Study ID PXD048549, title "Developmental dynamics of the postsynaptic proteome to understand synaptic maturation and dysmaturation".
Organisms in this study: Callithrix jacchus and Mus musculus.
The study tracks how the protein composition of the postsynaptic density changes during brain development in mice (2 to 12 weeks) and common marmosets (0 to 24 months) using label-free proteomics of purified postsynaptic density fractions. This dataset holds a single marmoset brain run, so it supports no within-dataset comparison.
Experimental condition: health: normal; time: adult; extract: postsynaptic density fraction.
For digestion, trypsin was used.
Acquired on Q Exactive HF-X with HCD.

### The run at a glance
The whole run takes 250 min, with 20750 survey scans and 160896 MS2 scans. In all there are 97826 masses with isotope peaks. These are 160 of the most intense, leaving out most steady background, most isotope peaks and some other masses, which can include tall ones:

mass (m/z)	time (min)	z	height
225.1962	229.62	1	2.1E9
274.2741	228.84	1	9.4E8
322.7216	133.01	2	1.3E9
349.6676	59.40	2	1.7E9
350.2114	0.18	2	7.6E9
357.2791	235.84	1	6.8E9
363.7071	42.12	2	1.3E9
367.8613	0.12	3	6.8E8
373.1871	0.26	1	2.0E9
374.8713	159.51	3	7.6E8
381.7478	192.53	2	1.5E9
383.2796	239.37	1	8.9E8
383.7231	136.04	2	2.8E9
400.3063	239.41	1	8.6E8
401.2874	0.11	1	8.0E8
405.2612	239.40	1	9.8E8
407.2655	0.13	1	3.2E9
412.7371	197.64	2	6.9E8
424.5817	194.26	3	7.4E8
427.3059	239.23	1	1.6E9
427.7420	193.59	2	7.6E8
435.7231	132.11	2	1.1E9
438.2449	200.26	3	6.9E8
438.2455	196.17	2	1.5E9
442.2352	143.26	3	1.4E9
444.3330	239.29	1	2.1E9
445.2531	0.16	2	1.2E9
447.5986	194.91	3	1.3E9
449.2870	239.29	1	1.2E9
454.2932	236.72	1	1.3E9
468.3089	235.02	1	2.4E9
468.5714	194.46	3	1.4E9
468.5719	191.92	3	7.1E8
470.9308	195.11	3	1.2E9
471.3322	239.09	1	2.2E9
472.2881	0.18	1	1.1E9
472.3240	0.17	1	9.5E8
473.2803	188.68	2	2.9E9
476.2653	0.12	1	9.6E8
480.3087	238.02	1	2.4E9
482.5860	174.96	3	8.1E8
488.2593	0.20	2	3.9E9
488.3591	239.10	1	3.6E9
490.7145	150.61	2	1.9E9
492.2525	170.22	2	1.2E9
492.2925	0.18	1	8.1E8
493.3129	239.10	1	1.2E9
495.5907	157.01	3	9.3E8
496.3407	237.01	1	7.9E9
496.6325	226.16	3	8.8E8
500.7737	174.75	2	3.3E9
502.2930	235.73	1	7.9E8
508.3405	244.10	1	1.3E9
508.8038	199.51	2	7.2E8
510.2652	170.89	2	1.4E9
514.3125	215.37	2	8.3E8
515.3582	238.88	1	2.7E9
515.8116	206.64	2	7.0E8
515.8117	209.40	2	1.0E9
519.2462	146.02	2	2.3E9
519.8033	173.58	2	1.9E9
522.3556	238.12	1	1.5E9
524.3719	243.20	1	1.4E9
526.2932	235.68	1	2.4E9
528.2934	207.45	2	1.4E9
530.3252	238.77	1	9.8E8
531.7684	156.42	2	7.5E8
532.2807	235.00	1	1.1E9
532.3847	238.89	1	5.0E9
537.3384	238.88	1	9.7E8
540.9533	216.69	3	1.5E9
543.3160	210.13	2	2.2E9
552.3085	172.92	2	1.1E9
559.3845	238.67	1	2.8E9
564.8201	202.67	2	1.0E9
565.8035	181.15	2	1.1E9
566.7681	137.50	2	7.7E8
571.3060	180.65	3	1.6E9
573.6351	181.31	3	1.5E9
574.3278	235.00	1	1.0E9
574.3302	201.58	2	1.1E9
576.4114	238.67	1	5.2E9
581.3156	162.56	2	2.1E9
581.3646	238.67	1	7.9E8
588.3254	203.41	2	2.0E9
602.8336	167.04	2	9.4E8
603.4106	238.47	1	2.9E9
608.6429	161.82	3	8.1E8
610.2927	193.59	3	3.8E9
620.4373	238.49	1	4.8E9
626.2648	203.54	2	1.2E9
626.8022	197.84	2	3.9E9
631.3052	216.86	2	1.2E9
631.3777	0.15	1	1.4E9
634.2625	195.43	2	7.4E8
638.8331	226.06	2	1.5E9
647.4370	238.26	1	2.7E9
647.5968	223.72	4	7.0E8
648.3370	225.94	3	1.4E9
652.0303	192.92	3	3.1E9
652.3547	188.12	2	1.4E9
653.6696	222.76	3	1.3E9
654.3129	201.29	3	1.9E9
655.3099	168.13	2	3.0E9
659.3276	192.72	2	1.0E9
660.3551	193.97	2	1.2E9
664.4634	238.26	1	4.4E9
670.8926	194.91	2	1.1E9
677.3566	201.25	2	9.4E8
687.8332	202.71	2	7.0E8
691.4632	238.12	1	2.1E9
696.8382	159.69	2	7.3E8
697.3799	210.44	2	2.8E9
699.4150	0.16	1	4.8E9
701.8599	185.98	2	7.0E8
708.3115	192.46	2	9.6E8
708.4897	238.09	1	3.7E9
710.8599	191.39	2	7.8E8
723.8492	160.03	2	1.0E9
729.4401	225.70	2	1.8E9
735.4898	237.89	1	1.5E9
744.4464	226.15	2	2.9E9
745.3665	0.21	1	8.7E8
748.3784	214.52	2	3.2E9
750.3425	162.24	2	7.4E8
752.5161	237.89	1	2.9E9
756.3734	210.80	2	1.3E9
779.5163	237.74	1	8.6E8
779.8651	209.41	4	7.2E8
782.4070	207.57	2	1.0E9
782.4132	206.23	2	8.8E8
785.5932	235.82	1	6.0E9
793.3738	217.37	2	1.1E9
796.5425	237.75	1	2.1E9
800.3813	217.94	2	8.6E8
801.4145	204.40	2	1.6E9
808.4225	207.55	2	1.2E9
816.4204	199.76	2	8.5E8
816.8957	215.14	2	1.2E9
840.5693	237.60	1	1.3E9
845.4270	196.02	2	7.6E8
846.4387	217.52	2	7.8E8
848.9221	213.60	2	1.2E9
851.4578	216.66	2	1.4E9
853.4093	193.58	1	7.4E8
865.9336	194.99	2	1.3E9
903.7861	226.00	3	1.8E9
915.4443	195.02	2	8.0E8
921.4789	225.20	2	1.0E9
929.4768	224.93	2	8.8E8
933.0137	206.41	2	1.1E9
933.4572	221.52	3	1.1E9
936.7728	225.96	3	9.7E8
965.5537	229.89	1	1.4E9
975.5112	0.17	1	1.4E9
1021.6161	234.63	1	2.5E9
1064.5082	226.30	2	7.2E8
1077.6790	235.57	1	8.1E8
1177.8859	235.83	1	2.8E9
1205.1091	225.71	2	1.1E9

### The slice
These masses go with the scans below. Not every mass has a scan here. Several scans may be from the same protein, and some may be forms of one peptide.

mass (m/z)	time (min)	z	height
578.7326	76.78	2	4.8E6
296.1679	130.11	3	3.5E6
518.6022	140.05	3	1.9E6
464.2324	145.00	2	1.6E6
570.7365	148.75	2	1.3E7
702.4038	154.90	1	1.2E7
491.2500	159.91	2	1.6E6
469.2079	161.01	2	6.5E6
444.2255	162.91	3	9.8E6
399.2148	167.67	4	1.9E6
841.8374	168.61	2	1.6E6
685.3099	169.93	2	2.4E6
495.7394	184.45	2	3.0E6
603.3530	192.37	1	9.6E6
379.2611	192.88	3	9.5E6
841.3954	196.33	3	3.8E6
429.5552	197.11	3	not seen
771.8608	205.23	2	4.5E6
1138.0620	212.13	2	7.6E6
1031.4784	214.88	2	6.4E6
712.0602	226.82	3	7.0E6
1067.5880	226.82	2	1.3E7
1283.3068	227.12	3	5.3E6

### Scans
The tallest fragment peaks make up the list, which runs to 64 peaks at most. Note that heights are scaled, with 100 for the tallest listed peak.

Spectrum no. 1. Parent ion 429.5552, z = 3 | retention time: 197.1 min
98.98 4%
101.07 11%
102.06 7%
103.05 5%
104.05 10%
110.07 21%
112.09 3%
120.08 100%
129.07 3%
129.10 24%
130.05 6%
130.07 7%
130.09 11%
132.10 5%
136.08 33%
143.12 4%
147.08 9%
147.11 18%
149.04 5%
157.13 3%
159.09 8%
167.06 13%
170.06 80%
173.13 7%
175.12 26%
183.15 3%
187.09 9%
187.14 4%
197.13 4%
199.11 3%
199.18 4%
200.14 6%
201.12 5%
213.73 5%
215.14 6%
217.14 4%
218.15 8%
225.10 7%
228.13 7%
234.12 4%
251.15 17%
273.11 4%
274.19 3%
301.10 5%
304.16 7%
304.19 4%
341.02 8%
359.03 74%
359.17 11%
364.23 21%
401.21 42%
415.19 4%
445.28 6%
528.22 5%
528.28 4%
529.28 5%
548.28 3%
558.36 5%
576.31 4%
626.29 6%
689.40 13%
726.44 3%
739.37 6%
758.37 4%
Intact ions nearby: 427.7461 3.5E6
Proposed peptide: IHIPDYFPER
Conf.: very high
Labelled peaks: imm(E) 102.06 | imm(H) 110.07 | imm(R-NH3) 112.09 | imm(F) 120.08 | imm(Y) 136.08 | y1 175.12 | b2 251.15 | y2 304.16 | b3 364.23 | y3 401.21 | y4 548.28 | b5 576.31 | b6 739.37

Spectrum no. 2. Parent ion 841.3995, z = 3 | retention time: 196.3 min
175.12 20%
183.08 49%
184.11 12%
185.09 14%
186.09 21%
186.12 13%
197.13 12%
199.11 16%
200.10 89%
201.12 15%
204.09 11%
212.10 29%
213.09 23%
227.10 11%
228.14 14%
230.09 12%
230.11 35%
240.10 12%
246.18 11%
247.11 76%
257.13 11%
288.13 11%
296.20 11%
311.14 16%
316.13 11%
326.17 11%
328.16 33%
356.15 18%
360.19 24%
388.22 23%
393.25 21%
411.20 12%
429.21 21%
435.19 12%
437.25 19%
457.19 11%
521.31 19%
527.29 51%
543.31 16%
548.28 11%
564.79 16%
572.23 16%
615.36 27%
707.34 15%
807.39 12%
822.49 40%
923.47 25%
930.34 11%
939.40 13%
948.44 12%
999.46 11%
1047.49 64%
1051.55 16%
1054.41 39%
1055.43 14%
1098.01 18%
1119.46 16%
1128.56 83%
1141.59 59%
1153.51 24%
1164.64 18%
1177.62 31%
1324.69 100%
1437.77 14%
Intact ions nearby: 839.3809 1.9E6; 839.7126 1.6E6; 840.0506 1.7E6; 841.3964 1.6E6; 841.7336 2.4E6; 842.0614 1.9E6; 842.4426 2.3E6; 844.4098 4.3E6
Proposed peptide: AQQTPTEEDNEDLKC(+58.01)QLQFVK
Conf.: very high
Labelled peaks: b2-NH3 183.08 | y3++ 197.13 | b2 200.10 | y2 246.18 | b3-NH3 311.14 | b3 328.16 | y3 393.25 | b4-H2O 411.20 | b4 429.21 | internal-PTEE 457.19 | y4 521.31 | y7 923.47 | y15++ 948.44 | y17++ 1047.49 | y8 1051.55 | y18++ 1098.01 | y19-NH3++ 1153.51 | y9 1164.64

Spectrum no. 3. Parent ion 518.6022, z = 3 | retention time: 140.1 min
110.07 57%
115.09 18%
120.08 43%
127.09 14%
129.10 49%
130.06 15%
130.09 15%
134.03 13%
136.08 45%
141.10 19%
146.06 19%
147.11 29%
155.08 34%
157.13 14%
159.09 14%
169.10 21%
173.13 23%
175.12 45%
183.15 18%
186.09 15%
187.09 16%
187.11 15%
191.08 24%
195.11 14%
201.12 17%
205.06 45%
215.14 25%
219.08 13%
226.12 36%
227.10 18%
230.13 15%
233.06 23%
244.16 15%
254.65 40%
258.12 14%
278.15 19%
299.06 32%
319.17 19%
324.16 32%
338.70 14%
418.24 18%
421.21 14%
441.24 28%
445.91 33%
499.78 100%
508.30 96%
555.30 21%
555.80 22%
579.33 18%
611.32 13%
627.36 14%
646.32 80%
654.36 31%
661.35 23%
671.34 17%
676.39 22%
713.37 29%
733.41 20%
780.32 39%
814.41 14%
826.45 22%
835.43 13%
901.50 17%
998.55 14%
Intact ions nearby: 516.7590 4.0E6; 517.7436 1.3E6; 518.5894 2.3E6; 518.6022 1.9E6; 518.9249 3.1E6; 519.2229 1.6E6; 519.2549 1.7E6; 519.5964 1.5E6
Proposed peptide: KEDAPATKGGFTFGK
Conf.: moderate
Labelled peaks: imm(F) 120.08 | y1-H2O 129.10 | y1-NH3 130.09 | y1 147.11 | b3++ 187.09 | y2-NH3 187.11 | y11++ 555.80 | y7 713.37
Another precursor seems to contribute: C(+58.01)APPEPPAGPAPHVR, 3+, precursor 518.59. Ions: y1 175.12 | b2 233.06 | y4 508.30 | y5 579.33 | y6 676.39 | y7 733.41 | y9 901.50 | y10 998.55

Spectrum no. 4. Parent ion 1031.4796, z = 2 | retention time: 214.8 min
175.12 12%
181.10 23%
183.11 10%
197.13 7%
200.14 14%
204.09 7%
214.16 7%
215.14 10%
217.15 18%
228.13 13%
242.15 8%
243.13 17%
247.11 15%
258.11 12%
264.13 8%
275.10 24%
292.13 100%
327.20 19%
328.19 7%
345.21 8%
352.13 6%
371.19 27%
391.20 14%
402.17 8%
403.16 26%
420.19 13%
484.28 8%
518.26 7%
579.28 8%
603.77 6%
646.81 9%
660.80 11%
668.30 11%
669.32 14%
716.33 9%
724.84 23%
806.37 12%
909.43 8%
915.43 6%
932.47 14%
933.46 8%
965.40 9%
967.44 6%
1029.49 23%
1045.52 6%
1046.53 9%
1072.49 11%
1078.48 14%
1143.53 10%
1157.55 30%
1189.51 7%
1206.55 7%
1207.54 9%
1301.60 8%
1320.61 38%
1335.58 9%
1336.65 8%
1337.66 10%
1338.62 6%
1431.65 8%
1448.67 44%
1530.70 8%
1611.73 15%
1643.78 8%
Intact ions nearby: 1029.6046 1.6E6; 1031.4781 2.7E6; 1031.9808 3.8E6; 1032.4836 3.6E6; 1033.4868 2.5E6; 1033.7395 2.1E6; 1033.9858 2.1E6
Proposed peptide: unassigned

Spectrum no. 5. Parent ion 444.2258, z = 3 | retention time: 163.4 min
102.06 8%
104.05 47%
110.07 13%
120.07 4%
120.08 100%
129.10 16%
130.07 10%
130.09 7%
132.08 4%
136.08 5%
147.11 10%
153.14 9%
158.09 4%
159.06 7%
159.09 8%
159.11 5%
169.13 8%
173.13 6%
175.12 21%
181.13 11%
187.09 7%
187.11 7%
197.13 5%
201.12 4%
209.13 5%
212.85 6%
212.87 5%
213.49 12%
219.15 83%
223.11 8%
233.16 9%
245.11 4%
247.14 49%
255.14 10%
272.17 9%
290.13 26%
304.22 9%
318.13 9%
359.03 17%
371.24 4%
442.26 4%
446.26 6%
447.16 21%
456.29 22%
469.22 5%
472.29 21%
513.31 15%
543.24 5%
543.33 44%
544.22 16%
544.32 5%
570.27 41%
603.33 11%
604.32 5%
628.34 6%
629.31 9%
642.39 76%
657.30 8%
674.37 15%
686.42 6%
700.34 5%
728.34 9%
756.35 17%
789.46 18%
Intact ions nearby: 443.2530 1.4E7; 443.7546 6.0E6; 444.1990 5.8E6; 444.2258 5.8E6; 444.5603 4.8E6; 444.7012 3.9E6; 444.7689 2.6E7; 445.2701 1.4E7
Proposed peptide: RC(+58.01)EPIAMTVPR
Conf.: very high
Labelled peaks: imm(E) 102.06 | imm(M) 104.05 | y1-NH3 158.09 | y1 175.12 | y2-NH3 255.14 | y2 272.17 | a2 290.13 | b2 318.13 | y3 371.24 | b3 447.16 | y4 472.29 | b4 544.22 | b10-NH3++ 570.27 | y5 603.33 | a5 629.31 | b5 657.30 | y6 674.37 | b6 728.34

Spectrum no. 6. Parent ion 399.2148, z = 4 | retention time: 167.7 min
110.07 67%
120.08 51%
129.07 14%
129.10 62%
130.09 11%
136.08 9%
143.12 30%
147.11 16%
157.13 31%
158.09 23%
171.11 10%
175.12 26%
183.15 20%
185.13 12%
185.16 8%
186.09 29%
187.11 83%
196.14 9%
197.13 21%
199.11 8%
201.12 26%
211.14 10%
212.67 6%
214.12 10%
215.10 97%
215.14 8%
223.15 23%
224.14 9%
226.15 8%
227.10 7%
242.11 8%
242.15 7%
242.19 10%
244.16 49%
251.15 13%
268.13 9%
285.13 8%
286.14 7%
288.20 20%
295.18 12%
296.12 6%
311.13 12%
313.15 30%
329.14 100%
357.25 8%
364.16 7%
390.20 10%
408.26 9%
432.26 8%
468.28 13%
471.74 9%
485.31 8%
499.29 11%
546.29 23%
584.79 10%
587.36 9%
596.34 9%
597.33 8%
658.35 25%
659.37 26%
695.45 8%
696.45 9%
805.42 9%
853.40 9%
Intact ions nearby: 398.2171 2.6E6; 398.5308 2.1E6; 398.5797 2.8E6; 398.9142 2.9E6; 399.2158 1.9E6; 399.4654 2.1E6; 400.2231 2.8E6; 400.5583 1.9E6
Proposed peptide: QLALPEHFPEKER
Conf.: very high
Labelled peaks: imm(H) 110.07 | imm(F) 120.08 | y1-NH3 158.09 | y1 175.12 | b2-H2O 224.14 | b2 242.15 | b3-H2O 295.18 | internal-PEH 364.16 | y9+++ 390.20 | b4-H2O 408.26 | y3 432.26 | y7++ 471.74 | y9++ 584.79 | y5 658.35 | y6 805.42
Another precursor seems to contribute: GALKEPIQLPK, 3+, precursor 398.58. Ions: b2 129.07 | y1 147.11 | y2 244.16 | y3 357.25 | y4 485.31 | b5 499.29 | b6 596.34 | y6 695.45

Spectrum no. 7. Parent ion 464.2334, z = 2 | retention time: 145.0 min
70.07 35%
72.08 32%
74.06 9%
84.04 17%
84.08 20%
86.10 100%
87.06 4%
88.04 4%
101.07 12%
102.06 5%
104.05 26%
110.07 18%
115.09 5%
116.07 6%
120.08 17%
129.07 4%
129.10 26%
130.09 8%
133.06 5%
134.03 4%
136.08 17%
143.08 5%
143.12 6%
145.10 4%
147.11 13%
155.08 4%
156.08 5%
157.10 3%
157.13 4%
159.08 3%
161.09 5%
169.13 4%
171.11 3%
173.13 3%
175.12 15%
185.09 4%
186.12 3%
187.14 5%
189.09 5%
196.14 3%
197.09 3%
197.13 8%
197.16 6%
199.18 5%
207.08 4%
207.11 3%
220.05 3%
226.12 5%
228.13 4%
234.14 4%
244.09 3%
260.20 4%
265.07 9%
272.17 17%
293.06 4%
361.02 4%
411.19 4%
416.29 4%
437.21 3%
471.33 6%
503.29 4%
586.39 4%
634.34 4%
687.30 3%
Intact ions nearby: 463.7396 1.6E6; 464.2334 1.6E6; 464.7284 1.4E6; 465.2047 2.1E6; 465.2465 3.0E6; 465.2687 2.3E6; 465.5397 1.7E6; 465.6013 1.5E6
Proposed peptide: STLMNFSK
Conf.: high
Labelled peaks: imm(T) 74.06 | imm(K-NH3) 84.08 | imm(L/I) 86.10 | imm(N) 87.06 | imm(M) 104.05 | imm(F) 120.08 | y1-H2O 129.10 | y1-NH3 130.09 | y1 147.11 | a2 161.09 | b2 189.09 | y2 234.14

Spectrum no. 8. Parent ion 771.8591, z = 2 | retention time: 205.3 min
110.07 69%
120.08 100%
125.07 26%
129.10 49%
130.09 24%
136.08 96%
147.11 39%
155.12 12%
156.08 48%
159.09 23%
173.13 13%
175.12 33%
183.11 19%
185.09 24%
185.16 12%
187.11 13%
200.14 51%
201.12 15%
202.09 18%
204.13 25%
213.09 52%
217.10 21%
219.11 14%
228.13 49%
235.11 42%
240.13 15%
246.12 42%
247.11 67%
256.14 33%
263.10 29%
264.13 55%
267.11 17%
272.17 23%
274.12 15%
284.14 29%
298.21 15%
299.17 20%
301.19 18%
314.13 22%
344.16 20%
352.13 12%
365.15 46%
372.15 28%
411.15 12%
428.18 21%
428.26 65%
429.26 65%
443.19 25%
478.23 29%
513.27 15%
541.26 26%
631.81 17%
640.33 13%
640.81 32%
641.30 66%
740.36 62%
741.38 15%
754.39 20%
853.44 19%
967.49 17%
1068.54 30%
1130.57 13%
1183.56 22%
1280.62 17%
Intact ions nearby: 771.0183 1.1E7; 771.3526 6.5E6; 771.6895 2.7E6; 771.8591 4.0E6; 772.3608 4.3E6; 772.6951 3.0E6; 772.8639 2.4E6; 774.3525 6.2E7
Proposed peptide: FDPDTNIVYLC(+58.01)GK
Conf.: very high
Labelled peaks: imm(F) 120.08 | y1-H2O 129.10 | y1-NH3 130.09 | imm(Y) 136.08 | y1 147.11 | y2-NH3 187.11 | y2 204.13 | a2 235.11 | b2 263.10 | internal-PDT 314.13 | y3 365.15 | internal-PDTN 428.18 | y4 478.23 | internal-PDTNI 541.26 | y11-H2O++ 631.81 | y11++ 640.81 | y5 641.30 | y6 740.36 | y7 853.44 | y8 967.49 | y9 1068.54 | y10 1183.56 | y11 1280.62

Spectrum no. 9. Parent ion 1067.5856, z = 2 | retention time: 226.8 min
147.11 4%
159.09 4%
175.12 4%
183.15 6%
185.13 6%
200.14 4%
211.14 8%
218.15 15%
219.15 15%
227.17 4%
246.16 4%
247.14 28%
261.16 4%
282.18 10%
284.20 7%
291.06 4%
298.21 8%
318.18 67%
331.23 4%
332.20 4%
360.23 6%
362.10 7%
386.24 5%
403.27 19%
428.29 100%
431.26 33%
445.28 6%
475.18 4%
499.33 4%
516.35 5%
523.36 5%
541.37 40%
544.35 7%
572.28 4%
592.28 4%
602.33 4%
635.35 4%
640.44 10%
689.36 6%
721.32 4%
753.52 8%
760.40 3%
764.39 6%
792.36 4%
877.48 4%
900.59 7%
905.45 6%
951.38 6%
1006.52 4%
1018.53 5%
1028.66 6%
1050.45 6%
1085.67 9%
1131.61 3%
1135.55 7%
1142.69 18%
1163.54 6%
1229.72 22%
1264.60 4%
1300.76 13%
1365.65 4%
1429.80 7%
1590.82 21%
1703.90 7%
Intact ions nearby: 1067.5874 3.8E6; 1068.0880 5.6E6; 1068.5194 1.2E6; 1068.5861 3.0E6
Proposed peptide: FVALIC(+58.01)EASGGGAFLVLPLAK
Conf.: very high
Labelled peaks: y1 147.11 | internal-LP-CO 183.15 | internal-AL 185.13 | y2-H2O 200.14 | internal-LP 211.14 | y2 218.15 | a2 219.15 | internal-LI 227.17 | b2 247.14 | internal-FL 261.16 | internal-PLA 282.18 | internal-VAL 284.20 | internal-C(+58.01)E 291.06 | internal-ALI 298.21 | b3 318.18 | y3 331.23 | internal-AFL 332.20 | internal-FLV 360.23 | internal-C(+58.01)EA 362.10 | a4 403.27 | y4 428.29 | b4 431.26 | internal-IC(+58.01)EA 475.18 | a5 516.35 | y5 541.37 | b5 544.35 | y6 640.44 | y7 753.52 | y8 900.59 | b8 905.45 | y10 1028.66 | y11 1085.67 | a12 1135.55 | y12 1142.69 | b12 1163.54 | y13 1229.72 | y14 1300.76 | y15 1429.80 | y16 1590.82 | y17 1703.90

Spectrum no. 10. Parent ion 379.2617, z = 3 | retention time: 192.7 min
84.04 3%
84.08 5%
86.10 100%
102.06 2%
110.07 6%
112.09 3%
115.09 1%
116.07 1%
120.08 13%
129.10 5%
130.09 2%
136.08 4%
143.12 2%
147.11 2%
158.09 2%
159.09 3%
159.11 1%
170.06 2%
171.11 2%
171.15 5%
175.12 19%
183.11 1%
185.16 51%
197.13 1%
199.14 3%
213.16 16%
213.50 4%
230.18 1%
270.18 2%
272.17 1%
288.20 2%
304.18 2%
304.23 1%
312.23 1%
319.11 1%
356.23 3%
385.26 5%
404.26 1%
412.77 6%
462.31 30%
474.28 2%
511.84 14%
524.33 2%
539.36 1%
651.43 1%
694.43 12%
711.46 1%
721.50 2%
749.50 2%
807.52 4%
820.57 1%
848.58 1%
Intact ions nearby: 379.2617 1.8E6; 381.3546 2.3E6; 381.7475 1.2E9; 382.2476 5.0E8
Proposed peptide: LVVLGIRPIR
Conf.: high
Labelled peaks: imm(L/I) 86.10 | imm(R-NH3) 112.09 | internal-LG-CO 143.12 | y1-NH3 158.09 | internal-LG 171.11 | internal-VV-CO 171.15 | y1 175.12 | a2 185.16 | internal-VV 199.14 | b2 213.16 | internal-VLG 270.18 | y2 288.20 | b3 312.23 | y6++ 356.23 | y3 385.26 | y7-NH3++ 404.26 | y7++ 412.77 | y8++ 462.31 | y9++ 511.84 | y4-NH3 524.33 | y6-NH3 694.43 | y6 711.46 | y7-NH3 807.52

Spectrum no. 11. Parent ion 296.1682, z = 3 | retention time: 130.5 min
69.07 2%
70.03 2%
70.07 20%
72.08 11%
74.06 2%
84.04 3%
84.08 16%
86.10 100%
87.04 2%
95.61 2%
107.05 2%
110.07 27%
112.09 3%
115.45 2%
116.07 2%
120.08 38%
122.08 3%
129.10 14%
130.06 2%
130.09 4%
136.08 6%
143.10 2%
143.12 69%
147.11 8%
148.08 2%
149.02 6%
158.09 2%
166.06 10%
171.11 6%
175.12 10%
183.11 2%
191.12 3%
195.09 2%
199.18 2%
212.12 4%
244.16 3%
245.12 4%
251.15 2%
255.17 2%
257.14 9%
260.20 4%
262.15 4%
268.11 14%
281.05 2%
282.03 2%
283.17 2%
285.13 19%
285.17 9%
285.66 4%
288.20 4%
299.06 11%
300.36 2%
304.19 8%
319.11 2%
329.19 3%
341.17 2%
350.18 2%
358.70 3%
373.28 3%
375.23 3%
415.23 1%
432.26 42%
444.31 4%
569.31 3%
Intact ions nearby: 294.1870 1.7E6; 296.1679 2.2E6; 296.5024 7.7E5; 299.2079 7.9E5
Proposed peptide: GLFHGLSR
Conf.: very high
Labelled peaks: imm(L/I) 86.10 | imm(H) 110.07 | imm(R-NH3) 112.09 | imm(F) 120.08 | a2 143.12 | y1-NH3 158.09 | b2 171.11 | y1 175.12 | internal-HG 195.09 | y2-NH3 245.12 | y2 262.15 | y6-NH3++ 350.18 | y6++ 358.70 | y3 375.23 | y4 432.26 | y5 569.31

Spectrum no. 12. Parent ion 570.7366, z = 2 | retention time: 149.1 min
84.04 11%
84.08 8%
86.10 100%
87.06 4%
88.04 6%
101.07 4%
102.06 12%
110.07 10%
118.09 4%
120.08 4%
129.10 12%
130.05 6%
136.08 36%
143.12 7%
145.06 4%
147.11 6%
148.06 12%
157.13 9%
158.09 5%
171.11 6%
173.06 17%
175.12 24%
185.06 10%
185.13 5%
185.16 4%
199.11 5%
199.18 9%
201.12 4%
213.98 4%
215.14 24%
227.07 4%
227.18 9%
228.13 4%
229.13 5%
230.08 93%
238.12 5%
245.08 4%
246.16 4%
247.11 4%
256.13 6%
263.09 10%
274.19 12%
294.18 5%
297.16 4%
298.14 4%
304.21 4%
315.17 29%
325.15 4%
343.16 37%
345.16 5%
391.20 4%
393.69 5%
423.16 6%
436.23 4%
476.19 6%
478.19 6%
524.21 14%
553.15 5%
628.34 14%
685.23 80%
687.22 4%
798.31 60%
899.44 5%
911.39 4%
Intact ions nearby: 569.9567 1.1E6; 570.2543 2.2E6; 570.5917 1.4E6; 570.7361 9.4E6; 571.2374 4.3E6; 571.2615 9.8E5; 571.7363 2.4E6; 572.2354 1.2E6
Proposed peptide: DGGLIC(+58.01)TSC(+58.01)R
Conf.: very high
Labelled peaks: imm(L/I) 86.10 | a1 88.04 | internal-GL-CO 143.12 | a2 145.06 | y1-NH3 158.09 | internal-GL 171.11 | b2 173.06 | y1 175.12 | internal-LI-CO 199.18 | internal-LI 227.18 | internal-GGL 228.13 | b3 230.08 | a4 315.17 | b4-H2O 325.15 | b4 343.16 | y3 423.16 | y4 524.21 | y5 685.23 | y6 798.31 | y7 911.39

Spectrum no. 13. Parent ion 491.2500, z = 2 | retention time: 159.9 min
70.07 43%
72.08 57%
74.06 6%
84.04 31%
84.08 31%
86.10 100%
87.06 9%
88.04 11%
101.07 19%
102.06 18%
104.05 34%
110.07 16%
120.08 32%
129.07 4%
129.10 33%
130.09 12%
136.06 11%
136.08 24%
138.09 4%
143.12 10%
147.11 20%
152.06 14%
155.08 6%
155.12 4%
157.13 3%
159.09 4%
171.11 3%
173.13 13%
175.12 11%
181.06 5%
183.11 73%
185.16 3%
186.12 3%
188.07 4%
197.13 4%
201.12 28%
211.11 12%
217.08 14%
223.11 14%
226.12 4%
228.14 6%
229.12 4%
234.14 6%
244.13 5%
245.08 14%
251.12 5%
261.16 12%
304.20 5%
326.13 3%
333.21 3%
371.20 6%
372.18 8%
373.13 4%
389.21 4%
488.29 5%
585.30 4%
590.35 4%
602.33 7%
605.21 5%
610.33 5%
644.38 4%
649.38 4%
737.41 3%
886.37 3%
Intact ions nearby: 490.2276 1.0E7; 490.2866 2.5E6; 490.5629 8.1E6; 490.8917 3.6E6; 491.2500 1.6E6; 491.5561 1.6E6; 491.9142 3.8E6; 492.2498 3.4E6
Proposed peptide: DEFSGIVSK
Conf.: high
Labelled peaks: imm(V) 72.08 | imm(E-H2O) 84.04 | imm(K-NH3) 84.08 | imm(L/I) 86.10 | a1 88.04 | imm(E) 102.06 | imm(F) 120.08 | y1-H2O 129.10 | y1-NH3 130.09 | y1 147.11 | a2 217.08 | y2 234.14 | b2 245.08 | y3 333.21 | y6 590.35 | y7 737.41

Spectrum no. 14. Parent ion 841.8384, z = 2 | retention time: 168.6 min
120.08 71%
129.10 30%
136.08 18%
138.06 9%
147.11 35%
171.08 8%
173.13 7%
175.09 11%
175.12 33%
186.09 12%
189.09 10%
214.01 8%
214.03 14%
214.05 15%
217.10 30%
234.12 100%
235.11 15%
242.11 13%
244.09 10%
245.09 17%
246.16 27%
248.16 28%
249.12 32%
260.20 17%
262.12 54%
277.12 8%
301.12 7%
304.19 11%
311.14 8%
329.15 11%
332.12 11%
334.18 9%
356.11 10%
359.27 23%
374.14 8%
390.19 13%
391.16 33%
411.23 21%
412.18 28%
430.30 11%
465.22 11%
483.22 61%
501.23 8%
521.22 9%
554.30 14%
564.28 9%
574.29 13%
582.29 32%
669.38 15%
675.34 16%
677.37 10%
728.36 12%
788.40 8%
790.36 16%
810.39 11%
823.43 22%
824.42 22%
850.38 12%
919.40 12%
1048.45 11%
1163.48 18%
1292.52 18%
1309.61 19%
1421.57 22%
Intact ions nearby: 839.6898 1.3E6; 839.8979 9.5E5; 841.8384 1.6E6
Proposed peptide: NFEEDEEDTYYTK
Conf.: very high
Labelled peaks: imm(F) 120.08 | y1-H2O 129.10 | imm(Y) 136.08 | y1 147.11 | a2 234.12 | b2-NH3 245.09 | y2 248.16 | internal-FE-CO 249.12 | b2 262.12 | internal-FE 277.12 | b3-NH3 374.14 | b3 391.16 | y3 411.23 | y4 574.29 | y5 675.34 | y6 790.36 | y7 919.40 | y8 1048.45 | y9 1163.48 | y10 1292.52 | y11 1421.57

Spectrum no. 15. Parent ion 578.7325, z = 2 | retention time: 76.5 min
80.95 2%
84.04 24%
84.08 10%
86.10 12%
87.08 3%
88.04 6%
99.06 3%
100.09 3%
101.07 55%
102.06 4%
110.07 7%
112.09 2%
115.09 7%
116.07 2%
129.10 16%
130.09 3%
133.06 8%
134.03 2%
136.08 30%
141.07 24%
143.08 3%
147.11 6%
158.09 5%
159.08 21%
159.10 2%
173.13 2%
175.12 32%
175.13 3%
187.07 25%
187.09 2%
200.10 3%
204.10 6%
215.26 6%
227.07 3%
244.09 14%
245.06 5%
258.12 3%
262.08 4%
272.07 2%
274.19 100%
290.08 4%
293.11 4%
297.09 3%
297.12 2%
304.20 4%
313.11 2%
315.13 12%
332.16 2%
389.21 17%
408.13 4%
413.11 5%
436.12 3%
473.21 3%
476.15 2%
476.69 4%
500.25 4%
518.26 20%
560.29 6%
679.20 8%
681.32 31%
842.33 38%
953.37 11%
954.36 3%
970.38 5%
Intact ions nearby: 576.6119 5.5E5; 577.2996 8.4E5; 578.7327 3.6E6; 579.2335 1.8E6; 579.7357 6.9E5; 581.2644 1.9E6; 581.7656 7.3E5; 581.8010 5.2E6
Proposed peptide: ADQC(+58.01)YEDVR
Conf.: very high
Labelled peaks: imm(E-H2O) 84.04 | imm(D) 88.04 | imm(Q) 101.07 | imm(E) 102.06 | imm(R-NH3) 112.09 | imm(Y) 136.08 | y1-NH3 158.09 | a2 159.08 | y1 175.12 | b2 187.07 | internal-DQ 244.09 | internal-QC(+58.01)-CO 262.08 | y2 274.19 | internal-QC(+58.01) 290.08 | internal-YE 293.11 | b3-H2O 297.12 | b3 315.13 | y5-H2O++ 332.16 | y3 389.21 | b4 476.15 | y7-H2O++ 476.69 | y4-H2O 500.25 | y4 518.26 | y5 681.32 | y6 842.33 | y7-NH3 953.37 | y7 970.38

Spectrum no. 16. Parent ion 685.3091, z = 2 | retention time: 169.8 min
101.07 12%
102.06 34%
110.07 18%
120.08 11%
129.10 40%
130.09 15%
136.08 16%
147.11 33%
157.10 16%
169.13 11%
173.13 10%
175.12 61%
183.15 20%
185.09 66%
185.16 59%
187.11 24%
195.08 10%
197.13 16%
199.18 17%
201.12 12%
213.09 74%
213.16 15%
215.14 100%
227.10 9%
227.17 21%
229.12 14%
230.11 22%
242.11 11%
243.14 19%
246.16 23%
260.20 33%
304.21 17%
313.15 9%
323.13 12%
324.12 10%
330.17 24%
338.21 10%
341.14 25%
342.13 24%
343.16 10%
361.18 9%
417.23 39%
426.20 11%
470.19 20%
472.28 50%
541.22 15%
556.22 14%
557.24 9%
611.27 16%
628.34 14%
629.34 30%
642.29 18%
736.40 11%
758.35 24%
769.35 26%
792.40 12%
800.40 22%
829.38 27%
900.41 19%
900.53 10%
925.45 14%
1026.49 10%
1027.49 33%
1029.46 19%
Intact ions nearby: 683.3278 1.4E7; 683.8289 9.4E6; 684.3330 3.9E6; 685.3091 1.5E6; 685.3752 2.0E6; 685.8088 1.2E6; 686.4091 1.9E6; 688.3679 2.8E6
Proposed peptide: DPEPDDEVPDIK at M+1
Conf.: moderate
Labelled peaks: imm(E) 102.06 | y1-H2O 129.10 | y1-NH3 130.09 | y1 147.11 | a2 185.09 | b2-H2O 195.08 | b2 213.09 | y2 260.20 | b3-H2O 324.12 | b3 342.13 | y4 472.28 | internal-PDDEV 556.22 | y9 1027.49

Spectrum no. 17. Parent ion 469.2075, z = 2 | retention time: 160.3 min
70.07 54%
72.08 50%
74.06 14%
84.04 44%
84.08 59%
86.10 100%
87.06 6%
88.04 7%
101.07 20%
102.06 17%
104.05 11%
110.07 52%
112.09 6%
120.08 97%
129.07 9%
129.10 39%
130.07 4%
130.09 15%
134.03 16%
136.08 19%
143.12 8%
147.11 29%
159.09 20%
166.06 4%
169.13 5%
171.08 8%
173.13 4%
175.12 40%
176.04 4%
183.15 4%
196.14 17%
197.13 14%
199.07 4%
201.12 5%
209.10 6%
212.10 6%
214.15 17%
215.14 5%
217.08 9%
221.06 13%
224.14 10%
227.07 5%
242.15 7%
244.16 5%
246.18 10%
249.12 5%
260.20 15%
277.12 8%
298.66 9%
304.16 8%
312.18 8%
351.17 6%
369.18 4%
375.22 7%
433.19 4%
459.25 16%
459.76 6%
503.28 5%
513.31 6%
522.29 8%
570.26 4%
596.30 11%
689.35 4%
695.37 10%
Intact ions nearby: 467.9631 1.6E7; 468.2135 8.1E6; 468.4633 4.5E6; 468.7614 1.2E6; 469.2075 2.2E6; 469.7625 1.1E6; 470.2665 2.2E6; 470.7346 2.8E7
Proposed peptide: C(+58.01)SWQDLK
Conf.: very high
Labelled peaks: imm(Q-NH3) 84.04 | imm(K-NH3) 84.08 | imm(L/I) 86.10 | imm(D) 88.04 | imm(Q) 101.07 | y1-H2O 129.10 | y1-NH3 130.09 | a1 134.03 | y1 147.11 | imm(W) 159.09 | a2 221.06 | y2 260.20 | y3 375.22 | y4 503.28 | y5 689.35

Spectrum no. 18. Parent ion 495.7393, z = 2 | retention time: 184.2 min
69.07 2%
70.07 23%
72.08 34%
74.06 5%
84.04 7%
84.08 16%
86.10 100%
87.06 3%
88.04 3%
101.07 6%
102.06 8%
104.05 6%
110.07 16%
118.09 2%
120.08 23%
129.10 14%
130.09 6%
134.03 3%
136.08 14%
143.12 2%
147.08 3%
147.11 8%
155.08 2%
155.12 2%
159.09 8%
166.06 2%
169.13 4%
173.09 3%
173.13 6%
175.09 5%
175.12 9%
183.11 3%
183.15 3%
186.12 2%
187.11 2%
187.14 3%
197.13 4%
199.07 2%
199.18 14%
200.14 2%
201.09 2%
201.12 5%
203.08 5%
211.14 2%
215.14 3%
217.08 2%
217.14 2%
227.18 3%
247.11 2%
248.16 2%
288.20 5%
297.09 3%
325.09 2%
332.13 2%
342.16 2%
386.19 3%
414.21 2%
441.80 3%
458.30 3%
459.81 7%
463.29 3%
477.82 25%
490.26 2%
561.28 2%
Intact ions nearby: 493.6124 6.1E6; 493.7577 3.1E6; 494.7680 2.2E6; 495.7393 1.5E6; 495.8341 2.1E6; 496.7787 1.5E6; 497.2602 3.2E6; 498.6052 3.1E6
Proposed peptide: no confident match

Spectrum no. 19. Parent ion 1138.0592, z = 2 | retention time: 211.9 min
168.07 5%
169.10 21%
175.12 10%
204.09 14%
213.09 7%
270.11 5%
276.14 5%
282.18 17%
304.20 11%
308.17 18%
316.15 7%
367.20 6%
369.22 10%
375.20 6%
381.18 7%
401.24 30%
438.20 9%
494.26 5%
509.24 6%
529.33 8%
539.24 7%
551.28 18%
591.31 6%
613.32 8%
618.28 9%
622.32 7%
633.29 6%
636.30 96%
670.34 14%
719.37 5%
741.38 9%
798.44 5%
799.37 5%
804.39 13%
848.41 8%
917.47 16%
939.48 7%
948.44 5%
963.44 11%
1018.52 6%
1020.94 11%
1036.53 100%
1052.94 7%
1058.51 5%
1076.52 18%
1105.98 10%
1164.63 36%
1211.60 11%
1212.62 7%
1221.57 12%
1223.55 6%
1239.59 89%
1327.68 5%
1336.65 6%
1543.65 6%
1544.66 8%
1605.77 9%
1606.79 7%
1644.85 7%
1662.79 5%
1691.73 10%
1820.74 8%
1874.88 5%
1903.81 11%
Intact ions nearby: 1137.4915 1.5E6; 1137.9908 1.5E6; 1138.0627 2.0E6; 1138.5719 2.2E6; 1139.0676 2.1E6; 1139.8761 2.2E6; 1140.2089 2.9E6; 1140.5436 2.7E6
Proposed peptide: KSDLFQEDLYPPTAGPDPALT
Conf.: very high
Labelled peaks: internal-PA 169.10 | internal-PD 213.09 | internal-GPD 270.11 | internal-FQ 276.14 | internal-PAL 282.18 | internal-SDL 316.15 | internal-PDPA 381.18 | y4 401.24 | internal-PDPAL 494.26 | internal-PTAGPD 539.24 | b5 591.31 | y6 613.32 | y7 670.34 | b6 719.37 | y8 741.38 | b7 848.41 | y10 939.48 | b8 963.44 | y11-H2O 1018.52 | y11 1036.53 | b9-H2O 1058.51 | b9 1076.52 | a10 1211.60 | b10-H2O 1221.57 | b10 1239.59 | b11 1336.65 | b14 1605.77 | b15 1662.79 | b17 1874.88

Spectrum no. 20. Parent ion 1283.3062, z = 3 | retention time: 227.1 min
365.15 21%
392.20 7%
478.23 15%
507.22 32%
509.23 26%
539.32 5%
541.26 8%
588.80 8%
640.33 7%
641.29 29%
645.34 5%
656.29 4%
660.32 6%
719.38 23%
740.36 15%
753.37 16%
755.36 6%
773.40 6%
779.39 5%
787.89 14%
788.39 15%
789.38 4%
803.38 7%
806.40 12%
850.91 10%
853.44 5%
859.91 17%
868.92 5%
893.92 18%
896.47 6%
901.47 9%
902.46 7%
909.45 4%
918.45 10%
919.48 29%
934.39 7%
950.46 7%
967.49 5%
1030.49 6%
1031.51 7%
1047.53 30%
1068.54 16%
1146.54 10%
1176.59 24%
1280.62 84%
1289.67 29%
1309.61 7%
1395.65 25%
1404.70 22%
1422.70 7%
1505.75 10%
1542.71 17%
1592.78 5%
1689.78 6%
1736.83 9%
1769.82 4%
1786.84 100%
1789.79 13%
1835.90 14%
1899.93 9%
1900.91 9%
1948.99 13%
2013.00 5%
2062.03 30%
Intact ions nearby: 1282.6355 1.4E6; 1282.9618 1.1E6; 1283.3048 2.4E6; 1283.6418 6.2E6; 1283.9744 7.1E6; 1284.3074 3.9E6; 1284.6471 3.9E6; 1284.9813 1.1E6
Against scan 8, this peptide measures about 2305.19 Da heavier. The peaks in common include scan 8's y3, y4, y5, y6, y7, y8, y9 and y11.
Proposed peptide: HLEEPLSLQELDTSSGVLLPFFDPDTNIVYLC(+58.01)GK
Conf.: very high
Labelled peaks: y3 365.15 | internal-PFF 392.20 | y4 478.23 | internal-PFFD 507.22 | b4 509.23 | internal-PLSLQ 539.32 | internal-PDTNI 541.26 | b10++ 588.80 | internal-PDTNIV 640.33 | y5 641.29 | b11++ 645.34 | b6 719.38 | y6 740.36 | b13++ 753.37 | b14-H2O++ 787.89 | b7-H2O 788.39 | b7 806.40 | y7 853.44 | b16-H2O++ 859.91 | b16++ 868.92 | y15++ 893.92 | b8-H2O 901.47 | b17-H2O++ 909.45 | b17++ 918.45 | b8 919.48 | y16++ 950.46 | y8 967.49 | y9 1068.54 | b10 1176.59 | y11 1280.62 | b11 1289.67 | y12 1395.65 | b12 1404.70 | b13 1505.75 | y13 1542.71 | b14 1592.78 | y14 1689.78 | b16 1736.83 | y15-NH3 1769.82 | y15 1786.84 | b17 1835.90 | y16 1899.93 | b18 1948.99 | y17 2013.00

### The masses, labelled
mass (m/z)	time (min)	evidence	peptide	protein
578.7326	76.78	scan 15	ADQC(+58.01)YEDVR	CORO1A
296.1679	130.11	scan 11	GLFHGLSR	MRPS5
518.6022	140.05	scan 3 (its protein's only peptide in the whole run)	KEDAPATKGGFTFGK (uncertain)	Nup153, if the peptide is right (rests on one peptide)
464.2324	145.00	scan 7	STLMNFSK	STON2
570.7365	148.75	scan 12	DGGLIC(+58.01)TSC(+58.01)R	CORO1A
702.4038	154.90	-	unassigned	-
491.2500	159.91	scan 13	DEFSGIVSK	STON2
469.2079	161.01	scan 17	C(+58.01)SWQDLK	Srsf4 (or a close relative)
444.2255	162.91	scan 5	RC(+58.01)EPIAMTVPR	CORO1A
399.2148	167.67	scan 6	QLALPEHFPEKER	KCTD8
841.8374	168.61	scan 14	NFEEDEEDTYYTK	UPF1
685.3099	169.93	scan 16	DPEPDDEVPDIK at M+1 (uncertain)	MRPS5, if the peptide is right
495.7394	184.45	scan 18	unassigned	-
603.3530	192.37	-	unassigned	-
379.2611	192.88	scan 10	LVVLGIRPIR	UPF1
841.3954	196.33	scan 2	AQQTPTEEDNEDLKC(+58.01)QLQFVK	MTCL3
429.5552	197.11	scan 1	IHIPDYFPER	KCTD8
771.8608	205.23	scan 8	FDPDTNIVYLC(+58.01)GK	CORO1A
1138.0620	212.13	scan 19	KSDLFQEDLYPPTAGPDPALT	CORO1A
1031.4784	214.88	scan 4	unassigned	-
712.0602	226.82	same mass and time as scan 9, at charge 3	FVALIC(+58.01)EASGGGAFLVLPLAK	CORO1A
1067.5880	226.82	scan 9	FVALIC(+58.01)EASGGGAFLVLPLAK	CORO1A
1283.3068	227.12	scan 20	HLEEPLSLQELDTSSGVLLPFFDPDTNIVYLC(+58.01)GK	CORO1A

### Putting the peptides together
- Scans 1 and 6: 2 peptides of BTB/POZ domain-containing protein KCTD8 (KCTD8, F7IKG5). These scans cover residues 117-129 and 449-458 of its 472 residues.
- Scans 5, 8, 9, 12, 15, 19 and 20: 7 peptides of Coronin (CORO1A, U3FGQ1). These scans cover residues 21-29, 46-66, 187-196, 254-287 and 344-375 of its 461 residues.
- Scans 7 and 13: 2 peptides of Stonin-2 (STON2, A0A2R8N120). These scans cover residues 338-345 and 634-642 of its 955 residues.
- Scans 10 and 14: 2 peptides of Regulator of nonsense transcripts 1 (UPF1, F7HDF7). These scans cover residues 104-116 and 699-708 of its 1129 residues.